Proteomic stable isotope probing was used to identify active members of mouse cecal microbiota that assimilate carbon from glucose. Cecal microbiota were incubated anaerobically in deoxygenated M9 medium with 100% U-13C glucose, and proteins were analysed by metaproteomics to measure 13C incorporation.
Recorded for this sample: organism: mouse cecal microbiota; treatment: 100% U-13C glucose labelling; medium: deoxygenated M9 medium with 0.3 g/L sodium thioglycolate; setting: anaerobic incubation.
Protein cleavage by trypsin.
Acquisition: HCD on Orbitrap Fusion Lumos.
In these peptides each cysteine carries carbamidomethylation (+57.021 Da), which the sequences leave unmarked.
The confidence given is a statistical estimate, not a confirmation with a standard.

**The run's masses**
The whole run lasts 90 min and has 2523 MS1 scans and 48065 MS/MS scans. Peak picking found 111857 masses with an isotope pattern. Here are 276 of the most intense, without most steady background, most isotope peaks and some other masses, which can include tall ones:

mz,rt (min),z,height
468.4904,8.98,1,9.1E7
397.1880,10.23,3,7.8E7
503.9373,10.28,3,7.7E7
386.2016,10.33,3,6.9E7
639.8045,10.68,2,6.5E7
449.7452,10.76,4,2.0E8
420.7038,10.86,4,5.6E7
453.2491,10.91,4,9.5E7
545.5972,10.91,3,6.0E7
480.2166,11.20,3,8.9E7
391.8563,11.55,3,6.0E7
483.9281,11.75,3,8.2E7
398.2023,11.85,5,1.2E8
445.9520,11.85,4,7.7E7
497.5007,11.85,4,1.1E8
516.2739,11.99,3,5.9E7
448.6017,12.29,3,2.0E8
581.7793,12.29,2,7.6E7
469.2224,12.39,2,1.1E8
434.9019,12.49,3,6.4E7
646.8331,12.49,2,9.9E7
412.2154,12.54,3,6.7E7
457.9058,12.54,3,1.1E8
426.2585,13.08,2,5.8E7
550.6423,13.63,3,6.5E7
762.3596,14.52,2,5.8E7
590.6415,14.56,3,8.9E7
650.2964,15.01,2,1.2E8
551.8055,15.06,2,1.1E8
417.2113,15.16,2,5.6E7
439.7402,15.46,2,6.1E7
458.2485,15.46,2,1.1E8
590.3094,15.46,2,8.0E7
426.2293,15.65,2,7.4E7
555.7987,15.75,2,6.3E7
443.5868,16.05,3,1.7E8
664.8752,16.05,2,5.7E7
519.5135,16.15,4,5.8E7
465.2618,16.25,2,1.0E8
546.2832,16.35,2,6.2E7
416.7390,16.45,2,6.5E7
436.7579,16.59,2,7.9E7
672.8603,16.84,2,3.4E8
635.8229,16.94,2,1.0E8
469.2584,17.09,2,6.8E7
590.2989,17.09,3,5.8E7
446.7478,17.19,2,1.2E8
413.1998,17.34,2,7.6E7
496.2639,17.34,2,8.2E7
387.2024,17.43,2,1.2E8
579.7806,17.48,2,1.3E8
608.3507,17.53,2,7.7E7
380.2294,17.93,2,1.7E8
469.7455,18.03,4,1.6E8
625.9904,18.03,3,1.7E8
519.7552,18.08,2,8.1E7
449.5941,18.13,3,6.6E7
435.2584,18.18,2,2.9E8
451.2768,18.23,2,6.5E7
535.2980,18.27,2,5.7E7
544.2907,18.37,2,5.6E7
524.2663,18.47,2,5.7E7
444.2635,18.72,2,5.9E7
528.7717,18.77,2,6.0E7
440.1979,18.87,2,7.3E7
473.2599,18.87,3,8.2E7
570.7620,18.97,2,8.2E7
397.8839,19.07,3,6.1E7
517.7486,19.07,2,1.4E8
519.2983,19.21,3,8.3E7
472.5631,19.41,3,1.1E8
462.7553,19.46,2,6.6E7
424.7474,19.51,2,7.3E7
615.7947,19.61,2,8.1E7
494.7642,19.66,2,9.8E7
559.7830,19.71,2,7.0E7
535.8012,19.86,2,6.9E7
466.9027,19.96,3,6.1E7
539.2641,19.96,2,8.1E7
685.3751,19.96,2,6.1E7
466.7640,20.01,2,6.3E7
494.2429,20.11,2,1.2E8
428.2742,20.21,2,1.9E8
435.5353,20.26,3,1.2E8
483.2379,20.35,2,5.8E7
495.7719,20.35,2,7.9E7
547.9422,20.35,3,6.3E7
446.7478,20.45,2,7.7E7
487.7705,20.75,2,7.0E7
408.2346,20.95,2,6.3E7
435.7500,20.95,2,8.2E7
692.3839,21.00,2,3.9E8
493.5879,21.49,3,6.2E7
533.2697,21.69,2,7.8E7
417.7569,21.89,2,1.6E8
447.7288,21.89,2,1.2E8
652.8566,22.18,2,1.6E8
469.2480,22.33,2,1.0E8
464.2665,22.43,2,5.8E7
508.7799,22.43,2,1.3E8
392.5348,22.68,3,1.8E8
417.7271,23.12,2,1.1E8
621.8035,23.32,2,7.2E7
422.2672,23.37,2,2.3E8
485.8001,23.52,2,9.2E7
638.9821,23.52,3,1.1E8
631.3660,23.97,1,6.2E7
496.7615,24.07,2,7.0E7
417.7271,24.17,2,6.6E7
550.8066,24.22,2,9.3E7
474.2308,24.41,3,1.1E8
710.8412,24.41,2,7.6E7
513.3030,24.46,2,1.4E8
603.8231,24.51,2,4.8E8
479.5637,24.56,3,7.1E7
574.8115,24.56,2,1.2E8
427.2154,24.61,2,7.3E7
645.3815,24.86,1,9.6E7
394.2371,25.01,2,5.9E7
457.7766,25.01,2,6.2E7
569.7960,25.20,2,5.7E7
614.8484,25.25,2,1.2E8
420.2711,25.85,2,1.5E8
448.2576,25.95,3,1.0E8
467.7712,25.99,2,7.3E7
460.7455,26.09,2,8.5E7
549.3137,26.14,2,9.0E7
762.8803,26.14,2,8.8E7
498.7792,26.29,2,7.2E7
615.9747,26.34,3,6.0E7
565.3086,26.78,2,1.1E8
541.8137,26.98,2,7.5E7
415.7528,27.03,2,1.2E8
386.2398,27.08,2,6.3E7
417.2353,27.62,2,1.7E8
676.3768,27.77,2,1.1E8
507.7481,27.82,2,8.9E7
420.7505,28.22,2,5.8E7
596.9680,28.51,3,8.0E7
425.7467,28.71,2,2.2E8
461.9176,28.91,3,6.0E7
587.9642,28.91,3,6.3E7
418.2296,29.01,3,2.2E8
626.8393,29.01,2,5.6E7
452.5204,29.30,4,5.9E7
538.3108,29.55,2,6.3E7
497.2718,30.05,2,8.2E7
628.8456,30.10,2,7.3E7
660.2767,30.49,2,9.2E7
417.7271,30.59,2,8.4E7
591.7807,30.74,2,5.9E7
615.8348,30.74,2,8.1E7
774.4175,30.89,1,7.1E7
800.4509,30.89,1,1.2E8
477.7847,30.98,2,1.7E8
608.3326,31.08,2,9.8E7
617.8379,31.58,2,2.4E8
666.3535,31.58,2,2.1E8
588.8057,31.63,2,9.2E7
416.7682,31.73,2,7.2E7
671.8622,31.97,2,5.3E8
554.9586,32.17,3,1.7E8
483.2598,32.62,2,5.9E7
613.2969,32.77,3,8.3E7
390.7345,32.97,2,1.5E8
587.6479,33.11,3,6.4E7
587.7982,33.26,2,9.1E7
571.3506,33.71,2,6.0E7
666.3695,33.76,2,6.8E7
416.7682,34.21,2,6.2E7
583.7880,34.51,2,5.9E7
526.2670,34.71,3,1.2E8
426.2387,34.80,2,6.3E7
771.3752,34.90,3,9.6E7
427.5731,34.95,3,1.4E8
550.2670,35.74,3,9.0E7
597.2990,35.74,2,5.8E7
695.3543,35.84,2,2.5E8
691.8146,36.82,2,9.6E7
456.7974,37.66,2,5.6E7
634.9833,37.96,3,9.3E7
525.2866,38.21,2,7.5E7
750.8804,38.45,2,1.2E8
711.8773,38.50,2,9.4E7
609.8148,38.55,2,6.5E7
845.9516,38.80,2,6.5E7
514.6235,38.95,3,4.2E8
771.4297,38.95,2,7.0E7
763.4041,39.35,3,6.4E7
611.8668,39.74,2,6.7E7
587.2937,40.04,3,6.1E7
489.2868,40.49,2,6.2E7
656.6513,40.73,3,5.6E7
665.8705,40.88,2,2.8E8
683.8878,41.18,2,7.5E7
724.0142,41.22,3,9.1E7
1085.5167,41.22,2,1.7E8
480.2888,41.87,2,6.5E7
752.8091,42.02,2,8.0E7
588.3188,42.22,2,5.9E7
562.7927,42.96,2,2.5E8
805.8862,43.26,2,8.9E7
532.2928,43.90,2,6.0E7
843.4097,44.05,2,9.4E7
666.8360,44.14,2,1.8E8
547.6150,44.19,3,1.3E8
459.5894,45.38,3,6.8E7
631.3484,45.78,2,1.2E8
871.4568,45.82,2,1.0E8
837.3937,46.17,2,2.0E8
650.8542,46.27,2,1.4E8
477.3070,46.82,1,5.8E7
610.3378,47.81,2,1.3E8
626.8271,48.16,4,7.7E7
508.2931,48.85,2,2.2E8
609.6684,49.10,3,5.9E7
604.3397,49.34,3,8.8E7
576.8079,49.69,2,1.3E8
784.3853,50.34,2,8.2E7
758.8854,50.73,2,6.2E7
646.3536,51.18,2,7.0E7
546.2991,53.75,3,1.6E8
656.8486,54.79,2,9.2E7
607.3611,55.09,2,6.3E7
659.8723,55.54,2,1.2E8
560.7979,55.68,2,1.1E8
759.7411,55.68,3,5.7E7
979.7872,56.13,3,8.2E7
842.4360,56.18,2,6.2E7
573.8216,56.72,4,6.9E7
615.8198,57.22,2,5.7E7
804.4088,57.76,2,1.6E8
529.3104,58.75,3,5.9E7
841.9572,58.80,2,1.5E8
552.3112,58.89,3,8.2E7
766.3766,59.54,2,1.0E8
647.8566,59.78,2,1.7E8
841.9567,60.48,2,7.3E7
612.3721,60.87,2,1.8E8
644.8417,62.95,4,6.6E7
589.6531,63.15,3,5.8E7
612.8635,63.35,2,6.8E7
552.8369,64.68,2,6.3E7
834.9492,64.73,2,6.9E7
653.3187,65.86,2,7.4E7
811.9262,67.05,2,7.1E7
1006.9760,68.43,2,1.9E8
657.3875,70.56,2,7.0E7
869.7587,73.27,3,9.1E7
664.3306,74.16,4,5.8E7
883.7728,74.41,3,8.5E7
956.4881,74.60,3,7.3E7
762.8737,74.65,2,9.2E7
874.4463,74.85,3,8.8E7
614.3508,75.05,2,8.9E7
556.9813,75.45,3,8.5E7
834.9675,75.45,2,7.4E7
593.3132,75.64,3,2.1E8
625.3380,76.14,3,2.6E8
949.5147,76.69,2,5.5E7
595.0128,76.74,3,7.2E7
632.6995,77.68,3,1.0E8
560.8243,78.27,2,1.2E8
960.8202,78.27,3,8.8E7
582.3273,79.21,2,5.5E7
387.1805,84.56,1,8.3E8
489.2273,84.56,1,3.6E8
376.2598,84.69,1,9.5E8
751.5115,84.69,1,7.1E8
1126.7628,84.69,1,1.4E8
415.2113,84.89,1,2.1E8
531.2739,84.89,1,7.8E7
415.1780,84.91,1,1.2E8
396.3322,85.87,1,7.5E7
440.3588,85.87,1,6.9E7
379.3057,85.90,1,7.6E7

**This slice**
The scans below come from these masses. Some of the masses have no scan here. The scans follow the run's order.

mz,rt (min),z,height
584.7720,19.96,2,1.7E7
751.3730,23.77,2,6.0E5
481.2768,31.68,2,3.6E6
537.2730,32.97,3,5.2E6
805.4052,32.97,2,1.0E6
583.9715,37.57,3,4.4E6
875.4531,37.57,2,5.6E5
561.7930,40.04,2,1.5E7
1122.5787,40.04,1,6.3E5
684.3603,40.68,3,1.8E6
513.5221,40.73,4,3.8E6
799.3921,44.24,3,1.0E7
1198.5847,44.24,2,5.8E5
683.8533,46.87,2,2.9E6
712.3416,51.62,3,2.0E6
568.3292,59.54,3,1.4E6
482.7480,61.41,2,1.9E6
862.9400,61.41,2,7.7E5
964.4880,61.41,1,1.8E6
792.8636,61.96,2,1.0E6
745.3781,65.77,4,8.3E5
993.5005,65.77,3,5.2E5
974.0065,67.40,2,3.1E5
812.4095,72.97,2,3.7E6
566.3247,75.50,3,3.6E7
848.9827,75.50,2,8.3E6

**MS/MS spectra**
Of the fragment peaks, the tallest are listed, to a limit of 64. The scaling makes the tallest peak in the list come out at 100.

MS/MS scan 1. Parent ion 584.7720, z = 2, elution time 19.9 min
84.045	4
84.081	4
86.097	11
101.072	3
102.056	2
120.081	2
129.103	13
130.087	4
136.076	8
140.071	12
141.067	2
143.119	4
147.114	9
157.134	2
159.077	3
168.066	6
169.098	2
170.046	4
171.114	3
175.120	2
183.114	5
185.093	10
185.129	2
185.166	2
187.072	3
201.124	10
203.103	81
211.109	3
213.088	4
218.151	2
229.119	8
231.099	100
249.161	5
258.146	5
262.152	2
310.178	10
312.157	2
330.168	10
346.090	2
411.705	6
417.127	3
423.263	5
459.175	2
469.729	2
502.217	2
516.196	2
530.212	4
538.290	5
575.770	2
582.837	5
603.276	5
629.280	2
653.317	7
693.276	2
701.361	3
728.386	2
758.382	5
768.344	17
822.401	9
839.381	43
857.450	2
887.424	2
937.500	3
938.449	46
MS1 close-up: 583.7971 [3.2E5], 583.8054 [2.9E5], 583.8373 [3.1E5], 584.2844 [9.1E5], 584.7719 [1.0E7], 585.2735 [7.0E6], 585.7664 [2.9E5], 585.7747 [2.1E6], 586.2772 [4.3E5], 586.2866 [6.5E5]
Candidates:
1. TEVADDDLYK (confidence 99%)
Annotated peaks: 84.045 imm E-H2O | 84.081 imm K-NH3 | 86.097 imm L/I | 102.056 imm E | 129.103 y1-H2O+ | 130.087 y1-NH3+ | 136.076 imm Y | 143.119 VA-CO internal | 147.114 y1+ | 159.077 AD-CO internal | 171.114 VA internal | 187.072 AD internal | 201.124 EV-CO internal | 203.103 a2+ | 211.109 EV-H2O internal | 213.088 b2-H2O+ | 229.119 EV internal | 231.099 b2+ | 310.178 y2+ | 312.157 b3-H2O+ | 330.168 b3+ | 346.090 DDD internal | 417.127 ADDD internal | 423.263 y3+ | 459.175 DDDL internal | 469.729 y8++ | 538.290 y4+ | 575.770 parent-H2O++ | 653.317 y5+ | 768.344 y6+ | 839.381 y7+ | 938.449 y8+

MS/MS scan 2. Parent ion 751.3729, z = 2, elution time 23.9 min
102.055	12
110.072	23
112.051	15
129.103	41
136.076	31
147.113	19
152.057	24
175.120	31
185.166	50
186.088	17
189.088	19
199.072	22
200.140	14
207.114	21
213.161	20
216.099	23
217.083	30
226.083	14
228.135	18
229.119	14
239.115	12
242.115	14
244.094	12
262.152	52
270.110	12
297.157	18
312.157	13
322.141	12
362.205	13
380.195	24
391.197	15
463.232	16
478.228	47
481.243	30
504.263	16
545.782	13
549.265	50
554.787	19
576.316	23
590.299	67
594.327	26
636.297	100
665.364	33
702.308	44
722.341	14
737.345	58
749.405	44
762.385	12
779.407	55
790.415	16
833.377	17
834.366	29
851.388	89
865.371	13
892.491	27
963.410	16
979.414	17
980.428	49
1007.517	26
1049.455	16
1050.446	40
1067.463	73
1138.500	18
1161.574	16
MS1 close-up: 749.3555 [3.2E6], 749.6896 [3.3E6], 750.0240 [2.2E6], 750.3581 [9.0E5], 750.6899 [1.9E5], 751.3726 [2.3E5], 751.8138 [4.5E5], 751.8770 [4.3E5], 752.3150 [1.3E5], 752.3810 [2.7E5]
Candidates:
1. QGGVESQAAWQNVK (confidence 60%)
Annotated peaks: 102.055 imm E | 129.103 y1-H2O+ | 147.113 y1+ | 186.088 b2+ | 226.083 b3-NH3+
Looks chimeric with: AYSMANYPEEGDR [z=2] - 175.120 y1+ | 322.141 b3+ | 702.308 y6+ | 865.371 y7+ | 979.414 y8+ | 1050.446 y9+

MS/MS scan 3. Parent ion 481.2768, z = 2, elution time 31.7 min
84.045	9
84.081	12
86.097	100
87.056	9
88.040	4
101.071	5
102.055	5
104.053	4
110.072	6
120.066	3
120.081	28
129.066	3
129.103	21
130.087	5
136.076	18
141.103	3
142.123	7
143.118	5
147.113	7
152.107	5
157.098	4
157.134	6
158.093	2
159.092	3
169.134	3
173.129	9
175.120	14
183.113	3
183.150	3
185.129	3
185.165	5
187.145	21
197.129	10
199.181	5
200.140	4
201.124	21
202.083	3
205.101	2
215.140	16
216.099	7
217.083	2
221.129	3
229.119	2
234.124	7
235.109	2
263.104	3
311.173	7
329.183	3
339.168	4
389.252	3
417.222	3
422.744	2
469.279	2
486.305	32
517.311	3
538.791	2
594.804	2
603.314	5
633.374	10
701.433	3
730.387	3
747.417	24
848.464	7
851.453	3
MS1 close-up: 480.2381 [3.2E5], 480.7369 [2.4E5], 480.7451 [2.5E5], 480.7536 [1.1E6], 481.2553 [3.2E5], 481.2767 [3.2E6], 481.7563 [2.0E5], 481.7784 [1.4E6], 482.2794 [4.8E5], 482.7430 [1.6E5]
Candidates:
1. LTNFPTIR (confidence 99%)
Annotated peaks: 86.097 imm L/I | 87.056 imm N | 120.081 imm F | 158.093 y1-NH3+ | 175.120 y1+ | 187.145 a2+ | 197.129 b2-H2O+ | 215.140 b2+ | 216.099 TN internal | 311.173 b3-H2O+ | 329.183 b3+ | 389.252 y3+ | 469.279 y4-NH3+ | 486.305 y4+ | 633.374 y5+ | 730.387 y6-NH3+ | 747.417 y6+ | 848.464 y7+

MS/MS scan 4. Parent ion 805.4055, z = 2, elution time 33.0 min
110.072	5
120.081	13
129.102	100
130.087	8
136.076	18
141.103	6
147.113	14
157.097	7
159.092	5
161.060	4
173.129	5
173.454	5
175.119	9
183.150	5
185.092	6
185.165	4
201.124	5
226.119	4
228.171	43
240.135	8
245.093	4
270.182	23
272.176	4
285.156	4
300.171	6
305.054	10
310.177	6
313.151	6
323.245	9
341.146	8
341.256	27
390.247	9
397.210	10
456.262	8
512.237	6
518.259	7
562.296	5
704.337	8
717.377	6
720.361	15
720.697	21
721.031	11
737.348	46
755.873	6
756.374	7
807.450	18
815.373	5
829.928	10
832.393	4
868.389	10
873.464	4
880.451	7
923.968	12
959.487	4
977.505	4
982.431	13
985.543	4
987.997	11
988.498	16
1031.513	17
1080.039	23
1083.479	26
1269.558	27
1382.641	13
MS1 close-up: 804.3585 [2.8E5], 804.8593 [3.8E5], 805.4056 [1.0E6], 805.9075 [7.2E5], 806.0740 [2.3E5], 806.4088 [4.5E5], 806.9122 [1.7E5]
Candidates:
1. VKIWTNMPQDSYK (confidence 99%)
Annotated peaks: 129.102 y1-H2O+ | 130.087 y1-NH3+ | 136.076 imm Y | 147.113 y1+ | 159.092 imm W | 228.171 b2+ | 310.177 y2+ | 323.245 b3-H2O+ | 341.146 PQD internal | 341.256 b3+ | 397.210 y3+ | 512.237 y4+ | 737.348 y6+ | 755.873 y12++ | 756.374 y12++ isotope | 868.389 y7+ | 873.464 b7+ | 982.431 y8+ | 1083.479 y9+ | 1269.558 y10+ | 1382.641 y11+

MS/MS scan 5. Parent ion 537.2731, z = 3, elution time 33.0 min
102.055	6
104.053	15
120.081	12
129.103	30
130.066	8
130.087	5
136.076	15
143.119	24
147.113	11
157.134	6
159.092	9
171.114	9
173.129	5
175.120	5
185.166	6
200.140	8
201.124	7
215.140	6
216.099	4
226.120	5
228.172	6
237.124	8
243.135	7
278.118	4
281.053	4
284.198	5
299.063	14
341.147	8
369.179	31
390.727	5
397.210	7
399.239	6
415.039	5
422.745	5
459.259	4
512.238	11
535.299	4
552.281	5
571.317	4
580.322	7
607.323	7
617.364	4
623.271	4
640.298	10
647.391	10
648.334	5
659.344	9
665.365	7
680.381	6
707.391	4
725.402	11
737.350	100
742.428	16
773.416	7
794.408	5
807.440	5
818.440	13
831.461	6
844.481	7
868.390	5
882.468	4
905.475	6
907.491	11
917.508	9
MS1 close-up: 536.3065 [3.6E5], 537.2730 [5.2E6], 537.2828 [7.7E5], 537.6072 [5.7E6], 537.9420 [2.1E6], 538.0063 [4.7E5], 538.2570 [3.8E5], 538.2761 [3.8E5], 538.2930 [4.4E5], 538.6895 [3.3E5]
Same neutral mass as scan 4, at another charge and at about the same time. Recurring here: scan 4's b2+, y1+, y3+, y4+, y6+ and y7+.
Candidates:
1. VKIWTNMPQDSYK (confidence 99%)
Annotated peaks: 104.053 imm M | 129.103 y1-H2O+ | 130.087 y1-NH3+ | 136.076 imm Y | 147.113 y1+ | 159.092 imm W | 216.099 TN internal | 226.120 PQ internal | 228.172 b2+ | 341.147 PQD internal | 369.179 y6++ | 397.210 y3+ | 512.238 y4+ | 623.271 y5-NH3+ | 640.298 y5+ | 725.402 b6-NH3+ | 737.350 y6+ | 742.428 b6+ | 868.390 y7+

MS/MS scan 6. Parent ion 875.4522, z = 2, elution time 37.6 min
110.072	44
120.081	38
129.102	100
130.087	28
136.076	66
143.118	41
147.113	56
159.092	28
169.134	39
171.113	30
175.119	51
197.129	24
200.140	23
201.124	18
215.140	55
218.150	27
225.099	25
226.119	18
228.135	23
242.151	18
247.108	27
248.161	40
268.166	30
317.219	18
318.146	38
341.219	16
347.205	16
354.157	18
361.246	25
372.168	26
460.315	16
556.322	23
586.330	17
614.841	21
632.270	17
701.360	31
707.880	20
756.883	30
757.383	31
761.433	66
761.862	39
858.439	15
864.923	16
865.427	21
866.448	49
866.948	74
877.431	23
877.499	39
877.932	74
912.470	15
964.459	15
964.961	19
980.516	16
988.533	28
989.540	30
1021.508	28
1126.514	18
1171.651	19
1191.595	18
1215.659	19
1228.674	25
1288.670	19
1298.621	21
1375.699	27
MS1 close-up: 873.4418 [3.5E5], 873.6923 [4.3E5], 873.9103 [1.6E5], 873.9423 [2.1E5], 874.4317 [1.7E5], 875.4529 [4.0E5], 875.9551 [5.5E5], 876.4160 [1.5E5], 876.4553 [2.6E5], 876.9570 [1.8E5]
Candidates:
1. QYDKNLGNEVEVLTK (confidence 90%)
Annotated peaks: 129.102 y1-H2O+ | 130.087 y1-NH3+ | 136.076 imm Y | 147.113 y1+ | 248.161 y2+ | 361.246 y3+ | 460.315 y4+ | 632.270 b5-NH3+ | 866.448 parent-H2O++ | 866.948 parent-NH3++ | 988.533 y9+ | 1215.659 y11+
Looks chimeric with: FSHSGNQLDGPITAFR [z=2] - 175.119 y1+ | 372.168 b3+ | 761.433 y7+ | 989.540 y9+ | 1288.670 y12+ | 1375.699 y13+

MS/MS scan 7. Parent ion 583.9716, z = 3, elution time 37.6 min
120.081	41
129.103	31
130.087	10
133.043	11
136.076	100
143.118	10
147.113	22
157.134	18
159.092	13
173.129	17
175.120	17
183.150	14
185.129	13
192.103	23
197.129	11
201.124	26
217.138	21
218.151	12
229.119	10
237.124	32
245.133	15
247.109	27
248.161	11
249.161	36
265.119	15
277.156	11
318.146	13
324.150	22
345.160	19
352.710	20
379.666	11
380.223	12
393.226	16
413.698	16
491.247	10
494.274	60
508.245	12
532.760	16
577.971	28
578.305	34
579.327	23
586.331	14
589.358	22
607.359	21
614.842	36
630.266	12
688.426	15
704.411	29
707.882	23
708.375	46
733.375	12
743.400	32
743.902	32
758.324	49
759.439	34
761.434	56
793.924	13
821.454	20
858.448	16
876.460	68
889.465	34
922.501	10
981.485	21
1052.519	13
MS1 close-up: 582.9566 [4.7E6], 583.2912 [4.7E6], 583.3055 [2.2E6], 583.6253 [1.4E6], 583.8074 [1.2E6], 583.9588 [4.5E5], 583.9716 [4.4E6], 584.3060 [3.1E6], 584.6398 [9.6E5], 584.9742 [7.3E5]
Candidates:
1. QYDKNLGNEVEVLTK (confidence 60%)
Annotated peaks: 129.103 y1-H2O+ | 130.087 y1-NH3+ | 136.076 imm Y | 147.113 y1+ | 248.161 y2+ | 577.971 parent-H2O+++ | 578.305 parent-NH3+++ | 589.358 y5+ | 688.426 y6+
Looks chimeric with: FSHSGNQLDGPITAFR [z=3] - 175.120 y1+ | 393.226 y3+ | 494.274 y4+ | 607.359 y5+ | 630.266 b6+ | 704.411 y6+ | 758.324 b7+ | 761.434 y7+ | 876.460 y8+

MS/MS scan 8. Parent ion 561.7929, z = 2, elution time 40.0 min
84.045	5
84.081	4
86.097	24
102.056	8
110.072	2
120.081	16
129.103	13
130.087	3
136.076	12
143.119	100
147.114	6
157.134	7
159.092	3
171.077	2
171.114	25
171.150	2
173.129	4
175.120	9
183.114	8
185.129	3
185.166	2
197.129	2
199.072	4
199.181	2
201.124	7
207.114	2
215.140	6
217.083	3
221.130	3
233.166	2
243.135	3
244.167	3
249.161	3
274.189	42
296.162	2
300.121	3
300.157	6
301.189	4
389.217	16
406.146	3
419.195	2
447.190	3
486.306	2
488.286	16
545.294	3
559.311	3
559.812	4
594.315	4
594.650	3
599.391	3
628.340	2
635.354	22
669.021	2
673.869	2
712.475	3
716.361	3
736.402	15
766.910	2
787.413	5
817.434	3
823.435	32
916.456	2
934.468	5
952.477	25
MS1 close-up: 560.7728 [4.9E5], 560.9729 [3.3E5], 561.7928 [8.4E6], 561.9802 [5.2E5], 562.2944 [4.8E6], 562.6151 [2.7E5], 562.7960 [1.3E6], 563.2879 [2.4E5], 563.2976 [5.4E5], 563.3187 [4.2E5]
Candidates:
1. GIESTFVDVR (confidence 99%)
Annotated peaks: 84.045 imm E-H2O | 86.097 imm L/I | 102.056 imm E | 120.081 imm F | 143.119 a2+ | 171.114 b2+ | 175.120 y1+ | 199.072 ES-H2O internal | 215.140 IE-CO internal | 217.083 ES internal | 243.135 IE internal | 274.189 y2+ | 300.157 b3+ | 389.217 y3+ | 488.286 y4+ | 635.354 y5+ | 716.361 b7-H2O+ | 736.402 y6+ | 823.435 y7+ | 934.468 y8-H2O+ | 952.477 y8+

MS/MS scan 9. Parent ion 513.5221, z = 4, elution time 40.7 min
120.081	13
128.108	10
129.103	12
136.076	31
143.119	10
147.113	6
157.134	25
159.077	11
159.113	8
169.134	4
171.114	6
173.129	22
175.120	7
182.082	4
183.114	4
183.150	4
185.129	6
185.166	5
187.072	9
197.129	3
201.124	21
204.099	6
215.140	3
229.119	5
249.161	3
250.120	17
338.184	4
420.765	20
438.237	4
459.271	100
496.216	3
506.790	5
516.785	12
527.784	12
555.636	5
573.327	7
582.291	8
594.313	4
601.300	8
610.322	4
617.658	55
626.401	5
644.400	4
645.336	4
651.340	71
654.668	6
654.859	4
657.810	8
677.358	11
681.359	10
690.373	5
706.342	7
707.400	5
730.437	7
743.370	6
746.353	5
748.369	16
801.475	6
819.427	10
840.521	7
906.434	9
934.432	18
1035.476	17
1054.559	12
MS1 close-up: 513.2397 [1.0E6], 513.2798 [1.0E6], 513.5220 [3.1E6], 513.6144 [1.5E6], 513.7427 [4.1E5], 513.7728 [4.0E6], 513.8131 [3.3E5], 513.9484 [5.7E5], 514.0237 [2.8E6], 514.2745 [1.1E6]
Candidates:
1. VTADREAYIDPIAGTFRR (confidence 99%)
Annotated peaks: 120.081 imm F | 136.076 imm Y | 157.134 IA-CO internal | 159.077 GT internal | 173.129 a2+ | 175.120 y1+ | 183.114 b2-H2O+ | 185.129 IA internal | 187.072 AD internal | 201.124 b2+ | 229.119 ID internal | 459.271 y8++ | 516.785 y9++ | 555.636 y14+++ | 573.327 y10++ | 617.658 y16+++ | 651.340 y17+++ | 654.859 y11++ | 690.373 y12++ | 707.400 y6+ | 743.370 b7+ | 906.434 b8+

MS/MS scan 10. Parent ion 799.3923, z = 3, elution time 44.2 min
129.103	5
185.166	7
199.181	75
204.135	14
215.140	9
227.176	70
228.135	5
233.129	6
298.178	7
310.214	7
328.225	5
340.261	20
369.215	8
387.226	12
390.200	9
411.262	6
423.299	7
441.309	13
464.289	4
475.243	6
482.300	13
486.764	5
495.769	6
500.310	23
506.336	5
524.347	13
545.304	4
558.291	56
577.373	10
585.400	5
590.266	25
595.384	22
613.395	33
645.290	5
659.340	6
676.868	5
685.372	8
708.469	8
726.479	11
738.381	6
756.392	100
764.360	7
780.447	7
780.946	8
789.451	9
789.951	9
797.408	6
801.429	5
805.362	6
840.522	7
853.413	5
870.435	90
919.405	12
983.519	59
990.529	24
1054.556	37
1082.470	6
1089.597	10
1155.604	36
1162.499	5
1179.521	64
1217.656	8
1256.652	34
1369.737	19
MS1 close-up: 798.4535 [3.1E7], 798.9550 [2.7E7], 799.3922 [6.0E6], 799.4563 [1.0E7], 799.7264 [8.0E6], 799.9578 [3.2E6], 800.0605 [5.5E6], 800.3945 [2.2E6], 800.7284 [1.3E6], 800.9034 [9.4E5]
Candidates:
1. LIVKYDGSNVQPYNTNDWNR (confidence 99%)
Annotated peaks: 199.181 a2+ | 227.176 b2+ | 475.243 y3+ | 486.764 b9-H2O++ | 495.769 b9++ | 545.304 b10++ | 590.266 y4+ | 645.290 y10-H2O++ | 789.451 b7+ | 805.362 y6+ | 919.405 y7+ | 990.529 b9+ | 1082.470 y8+ | 1089.597 b10+ | 1162.499 y9-NH3+ | 1179.521 y9+ | 1217.656 b11+
Looks chimeric with: LILTTAINPTPAGEGK [z=2] - 204.135 y2+ | 340.261 b3+ | 390.200 y4+ | 441.309 b4+ | 558.291 y6+ | 613.395 b6+ | 659.340 y7+ | 726.479 b7+ | 756.392 y8+ | 840.522 b8+ | 870.435 y9+ | 983.519 y10+ | 1054.556 y11+ | 1155.604 y12+ | 1256.652 y13+ | 1369.737 y14+

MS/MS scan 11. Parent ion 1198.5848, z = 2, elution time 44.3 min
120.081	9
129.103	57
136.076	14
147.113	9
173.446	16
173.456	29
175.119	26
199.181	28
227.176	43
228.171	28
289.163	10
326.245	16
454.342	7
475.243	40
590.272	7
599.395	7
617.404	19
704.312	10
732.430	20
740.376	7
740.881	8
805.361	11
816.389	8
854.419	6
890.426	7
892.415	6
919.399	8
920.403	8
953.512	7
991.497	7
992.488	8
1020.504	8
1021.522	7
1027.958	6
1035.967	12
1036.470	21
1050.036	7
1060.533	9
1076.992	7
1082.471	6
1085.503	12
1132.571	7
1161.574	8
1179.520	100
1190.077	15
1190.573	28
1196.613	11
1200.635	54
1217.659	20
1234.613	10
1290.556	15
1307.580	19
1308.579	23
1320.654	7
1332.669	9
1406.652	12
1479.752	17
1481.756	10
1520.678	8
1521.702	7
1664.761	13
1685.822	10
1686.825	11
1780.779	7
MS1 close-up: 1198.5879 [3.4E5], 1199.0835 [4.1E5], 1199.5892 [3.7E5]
The same neutral mass as scan 10, in a different charge state and at about the same time. The peaks in common include that scan's b2+, b11+, y3+, y4+, y6+, y7+, y8+ and y9+.
Candidates:
1. LIVKYDGSNVQPYNTNDWNR (confidence 99%)
Annotated peaks: 136.076 imm Y | 175.119 y1+ | 199.181 a2+ | 227.176 b2+ | 228.171 VK internal | 289.163 y2+ | 326.245 b3+ | 454.342 b4+ | 475.243 y3+ | 590.272 y4+ | 599.395 b5-H2O+ | 617.404 b5+ | 704.312 y5+ | 732.430 b6+ | 805.361 y6+ | 919.399 y7+ | 920.403 y7+ isotope | 1035.967 y17++ | 1036.470 y17++ isotope | 1076.992 y18-NH3++ | 1082.471 y8+ | 1085.503 y18++ | 1179.520 y9+ | 1190.077 parent-NH3++ | 1190.573 parent-NH3++ isotope | 1200.635 b11-NH3+ | 1217.659 b11+ | 1290.556 y10-NH3+ | 1307.580 y10+ | 1308.579 y10+ isotope | 1406.652 y11+ | 1520.678 y12+ | 1664.761 y14+

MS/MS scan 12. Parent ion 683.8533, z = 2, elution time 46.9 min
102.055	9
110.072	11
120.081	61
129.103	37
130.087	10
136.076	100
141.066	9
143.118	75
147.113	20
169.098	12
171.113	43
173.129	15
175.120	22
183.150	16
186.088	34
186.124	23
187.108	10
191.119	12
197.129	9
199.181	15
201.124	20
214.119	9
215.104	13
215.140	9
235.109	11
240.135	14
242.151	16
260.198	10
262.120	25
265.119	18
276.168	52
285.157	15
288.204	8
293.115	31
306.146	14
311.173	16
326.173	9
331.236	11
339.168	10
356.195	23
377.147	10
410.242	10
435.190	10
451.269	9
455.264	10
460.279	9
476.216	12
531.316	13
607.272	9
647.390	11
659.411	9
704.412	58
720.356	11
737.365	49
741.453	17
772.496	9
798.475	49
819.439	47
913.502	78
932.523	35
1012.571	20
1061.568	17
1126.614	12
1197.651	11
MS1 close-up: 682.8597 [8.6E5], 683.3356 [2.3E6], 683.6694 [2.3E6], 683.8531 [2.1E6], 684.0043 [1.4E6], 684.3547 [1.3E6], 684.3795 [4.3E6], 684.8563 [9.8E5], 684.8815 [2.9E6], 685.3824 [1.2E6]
Candidates:
1. AAYELDGPVYIR (confidence 99%)
Annotated peaks: 102.055 imm E | 136.076 imm Y | 175.120 y1+ | 288.204 y2+ | 306.146 b3+ | 435.190 b4+ | 451.269 y3+ | 647.390 y5+ | 704.412 y6+ | 819.439 y7+ | 932.523 y8+ | 1061.568 y9+

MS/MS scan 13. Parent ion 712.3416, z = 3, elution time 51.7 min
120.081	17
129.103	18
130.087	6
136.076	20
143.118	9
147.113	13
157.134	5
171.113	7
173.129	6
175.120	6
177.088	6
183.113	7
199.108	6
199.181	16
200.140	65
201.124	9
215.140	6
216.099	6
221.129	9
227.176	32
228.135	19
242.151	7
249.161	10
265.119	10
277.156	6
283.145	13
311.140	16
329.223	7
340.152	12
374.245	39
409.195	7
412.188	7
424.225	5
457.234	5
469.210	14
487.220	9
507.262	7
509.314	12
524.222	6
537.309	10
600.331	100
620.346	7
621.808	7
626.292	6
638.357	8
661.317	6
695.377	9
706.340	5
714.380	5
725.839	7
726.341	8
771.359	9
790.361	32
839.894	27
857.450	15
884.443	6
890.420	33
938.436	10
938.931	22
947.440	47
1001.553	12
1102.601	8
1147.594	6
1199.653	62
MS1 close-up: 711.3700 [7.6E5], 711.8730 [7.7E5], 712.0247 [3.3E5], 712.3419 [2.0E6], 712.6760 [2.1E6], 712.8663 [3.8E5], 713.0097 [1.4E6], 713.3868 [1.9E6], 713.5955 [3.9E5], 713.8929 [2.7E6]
Candidates:
1. AGINTVEELTNRTPDDMMK (confidence 99%)
Annotated peaks: 129.103 y1-H2O+ | 130.087 y1-NH3+ | 147.113 y1+ | 242.151 b3+ | 409.195 y3+ | 524.222 y4+ | 661.317 y11++ | 706.340 parent-H2O+++ | 725.839 y12++ | 726.341 y12++ isotope | 790.361 y13++ | 839.894 y14++ | 890.420 y15++ | 938.436 y16-H2O++ | 938.931 y16-NH3++ | 947.440 y16++

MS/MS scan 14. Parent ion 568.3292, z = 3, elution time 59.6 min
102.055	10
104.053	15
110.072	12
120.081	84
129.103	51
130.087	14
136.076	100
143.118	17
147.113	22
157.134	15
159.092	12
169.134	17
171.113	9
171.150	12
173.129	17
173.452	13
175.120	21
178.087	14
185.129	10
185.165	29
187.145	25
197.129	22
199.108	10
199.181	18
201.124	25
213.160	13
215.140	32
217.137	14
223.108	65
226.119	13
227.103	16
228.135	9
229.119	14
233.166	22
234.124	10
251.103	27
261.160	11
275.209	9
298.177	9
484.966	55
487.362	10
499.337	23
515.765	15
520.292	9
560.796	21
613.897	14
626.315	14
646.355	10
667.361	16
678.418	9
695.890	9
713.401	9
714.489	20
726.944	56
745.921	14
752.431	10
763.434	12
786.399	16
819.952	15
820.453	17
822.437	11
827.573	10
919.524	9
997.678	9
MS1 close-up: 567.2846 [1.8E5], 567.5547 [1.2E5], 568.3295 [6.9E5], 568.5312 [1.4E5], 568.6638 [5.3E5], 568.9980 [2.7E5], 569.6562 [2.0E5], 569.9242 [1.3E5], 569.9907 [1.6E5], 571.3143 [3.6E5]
Candidates:
1. YSPEGTAGIINIVLKK (confidence 99%)
Annotated peaks: 102.055 imm E | 129.103 y1-H2O+ | 130.087 y1-NH3+ | 136.076 imm Y | 147.113 y1+ | 223.108 a2+ | 251.103 b2+ | 275.209 y2+ | 484.966 y14+++ | 487.362 y4+ | 613.897 y12++ | 678.418 y13++ | 714.489 y6+ | 726.944 y14++ | 827.573 y7+ | 997.678 y9+

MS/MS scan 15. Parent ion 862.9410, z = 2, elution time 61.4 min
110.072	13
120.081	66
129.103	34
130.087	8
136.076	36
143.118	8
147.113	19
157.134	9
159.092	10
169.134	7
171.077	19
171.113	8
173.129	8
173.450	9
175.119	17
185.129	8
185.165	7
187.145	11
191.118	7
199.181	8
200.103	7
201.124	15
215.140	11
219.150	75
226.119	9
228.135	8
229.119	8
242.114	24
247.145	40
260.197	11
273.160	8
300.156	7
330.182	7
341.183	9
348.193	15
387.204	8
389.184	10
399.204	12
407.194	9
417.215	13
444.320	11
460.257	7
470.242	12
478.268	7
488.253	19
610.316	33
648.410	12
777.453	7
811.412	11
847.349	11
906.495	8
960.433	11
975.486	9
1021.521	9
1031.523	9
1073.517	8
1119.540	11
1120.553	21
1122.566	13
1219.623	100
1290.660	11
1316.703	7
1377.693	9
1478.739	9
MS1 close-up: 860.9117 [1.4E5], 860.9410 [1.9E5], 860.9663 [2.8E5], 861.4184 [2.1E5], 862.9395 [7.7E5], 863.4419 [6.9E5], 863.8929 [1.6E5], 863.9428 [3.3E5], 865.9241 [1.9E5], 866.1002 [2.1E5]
Candidates:
1. FVTSAPTDEEGFALLK (confidence 99%)
Annotated peaks: 120.081 imm F | 129.103 y1-H2O+ | 130.087 y1-NH3+ | 147.113 y1+ | 157.134 AL-CO internal | 173.129 VT-CO internal | 185.129 AL internal | 201.124 VT internal | 219.150 a2+ | 247.145 b2+ | 260.197 y2+ | 330.182 b3-H2O+ | 348.193 b3+ | 417.215 b4-H2O+ | 444.320 y4+ | 488.253 b5-H2O+ | 610.316 y11++ | 648.410 y6+ | 777.453 y7+ | 906.495 y8+ | 1021.521 y9+ | 1122.566 y10+ | 1219.623 y11+ | 1290.660 y12+ | 1377.693 y13+ | 1478.739 y14+

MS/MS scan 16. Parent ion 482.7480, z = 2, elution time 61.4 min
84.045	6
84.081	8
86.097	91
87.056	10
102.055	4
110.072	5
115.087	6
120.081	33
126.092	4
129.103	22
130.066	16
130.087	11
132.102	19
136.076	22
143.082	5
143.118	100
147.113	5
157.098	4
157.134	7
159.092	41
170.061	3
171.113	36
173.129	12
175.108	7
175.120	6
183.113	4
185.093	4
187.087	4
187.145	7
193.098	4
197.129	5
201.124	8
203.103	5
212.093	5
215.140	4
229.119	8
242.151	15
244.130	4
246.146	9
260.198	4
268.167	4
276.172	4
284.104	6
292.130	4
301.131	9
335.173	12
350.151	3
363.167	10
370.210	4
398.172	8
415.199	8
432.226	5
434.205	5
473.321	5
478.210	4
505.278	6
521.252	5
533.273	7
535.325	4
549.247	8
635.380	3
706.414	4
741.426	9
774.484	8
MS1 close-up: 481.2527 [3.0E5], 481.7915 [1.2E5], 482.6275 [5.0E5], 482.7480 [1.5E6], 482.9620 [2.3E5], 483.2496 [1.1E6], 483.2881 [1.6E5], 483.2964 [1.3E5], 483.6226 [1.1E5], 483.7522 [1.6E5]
Candidates:
1. AVAAGYWNL (confidence 99%)
Annotated peaks: 86.097 imm L/I | 87.056 imm N | 115.087 AA-CO internal | 132.102 y1+ | 136.076 imm Y | 143.082 AA internal | 143.118 a2+ | 159.092 imm W | 171.113 b2+ | 229.119 y2-NH3+ | 242.151 b3+ | 246.146 y2+ | 292.130 AGY internal | 301.131 WN internal | 350.151 YW internal | 363.167 AAGY internal | 370.210 b5+ | 415.199 y3-NH3+ | 432.226 y3+ | 478.210 AGYW internal | 505.278 a6+ | 533.273 b6+

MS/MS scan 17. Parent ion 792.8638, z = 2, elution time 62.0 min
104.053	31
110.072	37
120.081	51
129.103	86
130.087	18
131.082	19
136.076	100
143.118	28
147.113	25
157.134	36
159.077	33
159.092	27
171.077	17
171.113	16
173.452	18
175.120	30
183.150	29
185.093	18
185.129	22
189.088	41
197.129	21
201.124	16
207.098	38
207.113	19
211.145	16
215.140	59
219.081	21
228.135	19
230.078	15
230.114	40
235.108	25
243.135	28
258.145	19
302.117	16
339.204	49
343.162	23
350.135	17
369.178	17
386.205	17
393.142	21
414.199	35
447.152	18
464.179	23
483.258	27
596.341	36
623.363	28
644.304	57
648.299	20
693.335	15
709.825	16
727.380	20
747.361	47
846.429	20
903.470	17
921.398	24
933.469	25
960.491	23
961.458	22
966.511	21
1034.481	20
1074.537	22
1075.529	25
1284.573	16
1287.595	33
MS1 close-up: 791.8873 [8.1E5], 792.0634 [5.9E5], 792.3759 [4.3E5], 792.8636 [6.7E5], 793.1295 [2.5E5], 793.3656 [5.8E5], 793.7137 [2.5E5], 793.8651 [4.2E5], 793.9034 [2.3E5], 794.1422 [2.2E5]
Candidates:
1. SAAASYINDIMDDAK (confidence 90%)
Annotated peaks: 104.053 imm M | 129.103 y1-H2O+ | 130.087 y1-NH3+ | 131.082 a2+ | 136.076 imm Y | 147.113 y1+ | 159.077 b2+ | 201.124 y2-NH3+ | 230.114 b3+ | 921.398 y8+ | 1034.481 y9+ | 1284.573 y11+

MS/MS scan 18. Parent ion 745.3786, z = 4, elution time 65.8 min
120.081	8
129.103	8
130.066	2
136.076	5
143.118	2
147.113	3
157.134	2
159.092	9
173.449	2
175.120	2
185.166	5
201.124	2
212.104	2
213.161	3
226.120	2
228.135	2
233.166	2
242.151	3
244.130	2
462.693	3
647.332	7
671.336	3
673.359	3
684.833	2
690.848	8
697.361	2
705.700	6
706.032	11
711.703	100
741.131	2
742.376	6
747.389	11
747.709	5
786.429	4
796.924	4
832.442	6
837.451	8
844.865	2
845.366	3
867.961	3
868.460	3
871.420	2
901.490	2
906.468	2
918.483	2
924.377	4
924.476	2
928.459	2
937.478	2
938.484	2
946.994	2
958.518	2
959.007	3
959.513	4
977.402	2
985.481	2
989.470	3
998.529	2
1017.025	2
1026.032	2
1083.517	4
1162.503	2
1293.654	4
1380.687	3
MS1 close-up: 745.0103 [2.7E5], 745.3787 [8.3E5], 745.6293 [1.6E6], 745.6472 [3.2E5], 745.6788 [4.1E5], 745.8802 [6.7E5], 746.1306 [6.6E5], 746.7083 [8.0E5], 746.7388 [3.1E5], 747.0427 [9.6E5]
Candidates:
1. DGKLQEAWGTGTAAVISPIGELCYKGEK (confidence 98%)
Annotated peaks: 129.103 y1-H2O+ | 136.076 imm Y | 147.113 y1+ | 159.092 imm W | 226.120 TAA-H2O internal | 242.151 AAV internal | 244.130 TAA internal | 647.332 y11++ | 671.336 b6+ | 684.833 b14-H2O++ | 690.848 y12++ | 741.131 parent-NH3++++ | 742.376 b7+ | 747.389 y13++ | 796.924 y14++ | 832.442 y15++ | 867.961 y16++ | 868.460 y16++ isotope | 918.483 y17++ | 928.459 b8+ | 938.484 y18-NH3++ | 946.994 y18++ | 985.481 b9+ | 1017.025 y20-H2O++ | 1026.032 y20++ | 1083.517 y9+ | 1293.654 y11+ | 1380.687 y12+

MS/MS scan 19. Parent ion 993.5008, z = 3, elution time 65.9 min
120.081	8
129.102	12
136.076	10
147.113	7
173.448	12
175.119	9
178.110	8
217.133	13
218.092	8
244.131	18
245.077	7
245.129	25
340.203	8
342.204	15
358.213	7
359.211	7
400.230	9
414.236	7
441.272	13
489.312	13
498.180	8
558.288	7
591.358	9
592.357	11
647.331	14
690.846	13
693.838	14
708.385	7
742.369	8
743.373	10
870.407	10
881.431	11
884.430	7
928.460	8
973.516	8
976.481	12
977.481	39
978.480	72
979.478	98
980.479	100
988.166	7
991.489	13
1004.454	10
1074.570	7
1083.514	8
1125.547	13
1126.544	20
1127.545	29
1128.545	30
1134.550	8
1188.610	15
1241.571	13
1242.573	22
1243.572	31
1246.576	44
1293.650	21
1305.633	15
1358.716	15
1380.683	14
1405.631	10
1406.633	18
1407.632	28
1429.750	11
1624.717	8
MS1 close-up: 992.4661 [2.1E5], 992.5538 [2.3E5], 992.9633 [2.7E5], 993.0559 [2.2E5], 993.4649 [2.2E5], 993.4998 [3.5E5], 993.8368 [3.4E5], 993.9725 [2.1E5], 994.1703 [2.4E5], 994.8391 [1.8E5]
The same neutral mass as scan 18, in a different charge state and at about the same time. Shared peaks include scan 18's b7+, b8+, y1+, y9+, y11+, y11++, y12+ and y12++.
Candidates:
1. DGKLQEAWGTGTAAVISPIGELCYKGEK (confidence 90%)
Annotated peaks: 129.102 y1-H2O+ | 136.076 imm Y | 147.113 y1+ | 414.236 b4+ | 647.331 y11++ | 690.846 y12++ | 693.838 b14++ | 742.369 b7+ | 743.373 b15++ | 928.460 b8+ | 1083.514 y9+ | 1293.650 y11+ | 1380.683 y12+

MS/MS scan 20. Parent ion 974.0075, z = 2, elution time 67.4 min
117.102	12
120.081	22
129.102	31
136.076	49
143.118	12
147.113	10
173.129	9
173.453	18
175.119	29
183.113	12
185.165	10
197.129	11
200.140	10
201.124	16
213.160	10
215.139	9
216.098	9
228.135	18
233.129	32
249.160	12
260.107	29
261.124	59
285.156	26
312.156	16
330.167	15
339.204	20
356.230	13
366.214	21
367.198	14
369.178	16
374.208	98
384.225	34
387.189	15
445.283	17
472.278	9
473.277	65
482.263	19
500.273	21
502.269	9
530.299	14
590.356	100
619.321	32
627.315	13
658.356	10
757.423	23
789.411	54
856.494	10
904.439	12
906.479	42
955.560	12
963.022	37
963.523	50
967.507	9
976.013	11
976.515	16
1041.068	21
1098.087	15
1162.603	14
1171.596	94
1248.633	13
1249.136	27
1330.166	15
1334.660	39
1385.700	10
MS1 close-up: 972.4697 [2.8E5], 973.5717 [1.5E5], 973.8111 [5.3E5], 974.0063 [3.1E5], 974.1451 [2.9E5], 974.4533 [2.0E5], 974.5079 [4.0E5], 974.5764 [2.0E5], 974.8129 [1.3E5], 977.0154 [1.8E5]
Candidates:
1. ISELGIYPAVDPLESTSR (confidence 85%)
Annotated peaks: 136.076 imm Y | 173.129 a2+ | 175.119 y1+ | 183.113 b2-H2O+ | 201.124 b2+ | 312.156 b3-H2O+ | 330.167 b3+ | 374.208 IYP internal | 387.189 SELG internal | 472.278 a5+ | 482.263 b5-H2O+ | 500.273 b5+ | 789.411 y7+ | 904.439 y8+ | 1171.596 y11+ | 1334.660 y12+

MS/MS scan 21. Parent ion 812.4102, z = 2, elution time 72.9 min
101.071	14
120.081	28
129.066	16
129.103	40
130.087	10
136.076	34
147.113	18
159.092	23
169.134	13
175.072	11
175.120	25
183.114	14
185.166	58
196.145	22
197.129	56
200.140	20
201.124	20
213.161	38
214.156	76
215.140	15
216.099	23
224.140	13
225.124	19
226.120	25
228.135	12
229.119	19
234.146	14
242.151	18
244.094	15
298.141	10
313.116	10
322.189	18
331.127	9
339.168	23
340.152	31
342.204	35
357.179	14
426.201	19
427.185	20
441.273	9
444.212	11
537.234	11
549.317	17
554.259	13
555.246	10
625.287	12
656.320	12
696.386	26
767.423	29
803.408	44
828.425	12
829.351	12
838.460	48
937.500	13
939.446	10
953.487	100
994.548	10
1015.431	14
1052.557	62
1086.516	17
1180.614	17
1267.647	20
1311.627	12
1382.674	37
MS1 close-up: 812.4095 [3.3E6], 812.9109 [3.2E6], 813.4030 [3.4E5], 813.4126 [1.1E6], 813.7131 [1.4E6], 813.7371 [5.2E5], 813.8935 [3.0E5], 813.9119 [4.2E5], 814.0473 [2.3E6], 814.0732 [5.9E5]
Candidates:
1. QIDSQVDAAFNIFR (confidence 99%)
Annotated peaks: 101.071 a1+ | 120.081 imm F | 175.120 y1+ | 200.140 QV-CO internal | 201.124 ID-CO internal | 214.156 a2+ | 216.099 SQ internal | 224.140 b2-H2O+ | 225.124 b2-NH3+ | 228.135 QV internal | 229.119 ID internal | 242.151 b2+ | 313.116 DSQ-H2O internal | 322.189 y2+ | 331.127 DSQ internal | 339.168 b3-H2O+ | 340.152 b3-NH3+ | 357.179 b3+ | 426.201 b4-H2O+ | 427.185 b4-NH3+ | 444.212 b4+ | 549.317 y4+ | 554.259 b5-H2O+ | 555.246 b5-NH3+ | 696.386 y5+ | 767.423 y6+ | 803.408 parent-H2O++ | 838.460 y7+ | 953.487 y8+ | 1052.557 y9+ | 1180.614 y10+ | 1267.647 y11+ | 1382.674 y12+

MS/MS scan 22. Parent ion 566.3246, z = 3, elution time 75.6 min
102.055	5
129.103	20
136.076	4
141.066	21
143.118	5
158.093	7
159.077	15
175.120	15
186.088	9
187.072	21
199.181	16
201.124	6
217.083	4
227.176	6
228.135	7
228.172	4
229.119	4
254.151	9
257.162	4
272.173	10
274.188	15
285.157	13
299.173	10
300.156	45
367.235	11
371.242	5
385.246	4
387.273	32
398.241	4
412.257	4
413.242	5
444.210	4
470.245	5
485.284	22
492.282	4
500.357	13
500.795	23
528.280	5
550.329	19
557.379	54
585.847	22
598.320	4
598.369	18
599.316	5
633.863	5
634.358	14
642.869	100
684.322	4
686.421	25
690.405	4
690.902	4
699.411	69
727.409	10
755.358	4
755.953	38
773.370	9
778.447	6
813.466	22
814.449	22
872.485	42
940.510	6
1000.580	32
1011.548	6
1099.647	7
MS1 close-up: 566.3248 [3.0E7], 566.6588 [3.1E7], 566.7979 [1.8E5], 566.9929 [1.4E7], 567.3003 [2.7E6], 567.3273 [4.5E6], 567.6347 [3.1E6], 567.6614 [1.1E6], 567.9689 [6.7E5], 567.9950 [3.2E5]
Candidates:
1. ADLLNAVKDAEGLIVR (confidence 99%)
Annotated peaks: 102.055 imm E | 158.093 y1-NH3+ | 159.077 a2+ | 175.120 y1+ | 186.088 NA internal | 187.072 b2+ | 199.181 LL-CO internal | 201.124 DL-CO internal | 227.176 LL internal | 228.135 LN internal | 228.172 VK internal | 229.119 DL internal | 257.162 y2-NH3+ | 274.188 y2+ | 285.157 NAV internal | 299.173 LNA internal | 300.156 b3+ | 385.246 a4+ | 387.273 y3+ | 398.241 LNAV internal | 412.257 LLNA internal | 413.242 b4+ | 444.210 KDAE internal | 492.282 y9-NH3++ | 500.357 y4+ | 500.795 y9++ | 550.329 y10++ | 557.379 y5+ | 585.847 y11++ | 598.320 b6+ | 599.316 b12++ | 633.863 y12-H2O++ | 634.358 y12-NH3++ | 642.869 y12++ | 686.421 y6+ | 690.405 y13-H2O++ | 690.902 y13-NH3++ | 699.411 y13++ | 755.953 y14++ | 813.466 y15++ | 872.485 y8+ | 940.510 b9+ | 1000.580 y9+ | 1011.548 b10+ | 1099.647 y10+
Looks chimeric with: MPCLVTALSELNVPR [z=3] - 272.173 y2+ | 371.242 y3+ | 485.284 y4+ | 598.369 y5+ | 727.409 y6+ | 773.370 b7+ | 814.449 y7+

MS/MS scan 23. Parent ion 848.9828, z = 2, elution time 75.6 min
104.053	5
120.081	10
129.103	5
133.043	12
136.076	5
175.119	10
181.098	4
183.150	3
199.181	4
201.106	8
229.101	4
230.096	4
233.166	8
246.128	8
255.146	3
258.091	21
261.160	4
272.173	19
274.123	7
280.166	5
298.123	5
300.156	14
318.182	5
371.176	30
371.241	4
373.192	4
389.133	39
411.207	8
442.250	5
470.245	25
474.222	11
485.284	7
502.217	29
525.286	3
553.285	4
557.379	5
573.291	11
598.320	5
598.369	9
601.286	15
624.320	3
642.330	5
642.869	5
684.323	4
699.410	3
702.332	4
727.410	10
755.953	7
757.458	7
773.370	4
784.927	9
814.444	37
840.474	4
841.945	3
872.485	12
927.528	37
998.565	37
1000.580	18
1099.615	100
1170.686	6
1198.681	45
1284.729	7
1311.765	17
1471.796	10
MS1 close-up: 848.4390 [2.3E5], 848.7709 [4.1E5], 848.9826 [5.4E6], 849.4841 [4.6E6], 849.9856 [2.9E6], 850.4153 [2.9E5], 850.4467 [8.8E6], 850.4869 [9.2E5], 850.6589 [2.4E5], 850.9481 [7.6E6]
The same neutral mass as scan 22, in a different charge state and at about the same time. Shared peaks include scan 22's b6+, y1+, y5+, y8+, y9+, y12++, y13++ and y14++.
Candidates:
1. ADLLNAVKDAEGLIVR (confidence 90%)
Annotated peaks: 175.119 y1+ | 300.156 b3+ | 557.379 y5+ | 598.320 b6+ | 642.869 y12++ | 699.410 y13++ | 755.953 y14++ | 757.458 y7+ | 840.474 parent-NH3++ | 872.485 y8+ | 1000.580 y9+ | 1170.686 y11+ | 1284.729 y12+

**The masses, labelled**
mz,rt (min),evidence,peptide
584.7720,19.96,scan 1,TEVADDDLYK
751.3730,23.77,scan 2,QGGVESQAAWQNVK (uncertain)
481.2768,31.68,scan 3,LTNFPTIR
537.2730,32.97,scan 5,VKIWTNMPQDSYK
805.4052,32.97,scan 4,VKIWTNMPQDSYK
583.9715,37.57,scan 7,QYDKNLGNEVEVLTK (uncertain)
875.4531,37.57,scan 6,QYDKNLGNEVEVLTK
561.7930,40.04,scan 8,GIESTFVDVR
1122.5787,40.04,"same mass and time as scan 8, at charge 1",GIESTFVDVR
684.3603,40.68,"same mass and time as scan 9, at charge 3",VTADREAYIDPIAGTFRR
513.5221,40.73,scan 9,VTADREAYIDPIAGTFRR
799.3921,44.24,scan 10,LIVKYDGSNVQPYNTNDWNR
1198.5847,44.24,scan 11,LIVKYDGSNVQPYNTNDWNR
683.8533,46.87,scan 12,AAYELDGPVYIR
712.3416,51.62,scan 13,AGINTVEELTNRTPDDMMK
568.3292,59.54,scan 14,YSPEGTAGIINIVLKK
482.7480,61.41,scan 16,AVAAGYWNL
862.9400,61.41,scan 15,FVTSAPTDEEGFALLK
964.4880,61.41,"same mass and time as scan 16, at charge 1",AVAAGYWNL
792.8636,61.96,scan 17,SAAASYINDIMDDAK
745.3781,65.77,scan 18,DGKLQEAWGTGTAAVISPIGELCYKGEK
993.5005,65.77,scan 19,DGKLQEAWGTGTAAVISPIGELCYKGEK
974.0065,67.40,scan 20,ISELGIYPAVDPLESTSR
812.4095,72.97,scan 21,QIDSQVDAAFNIFR
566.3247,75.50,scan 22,ADLLNAVKDAEGLIVR
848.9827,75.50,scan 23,ADLLNAVKDAEGLIVR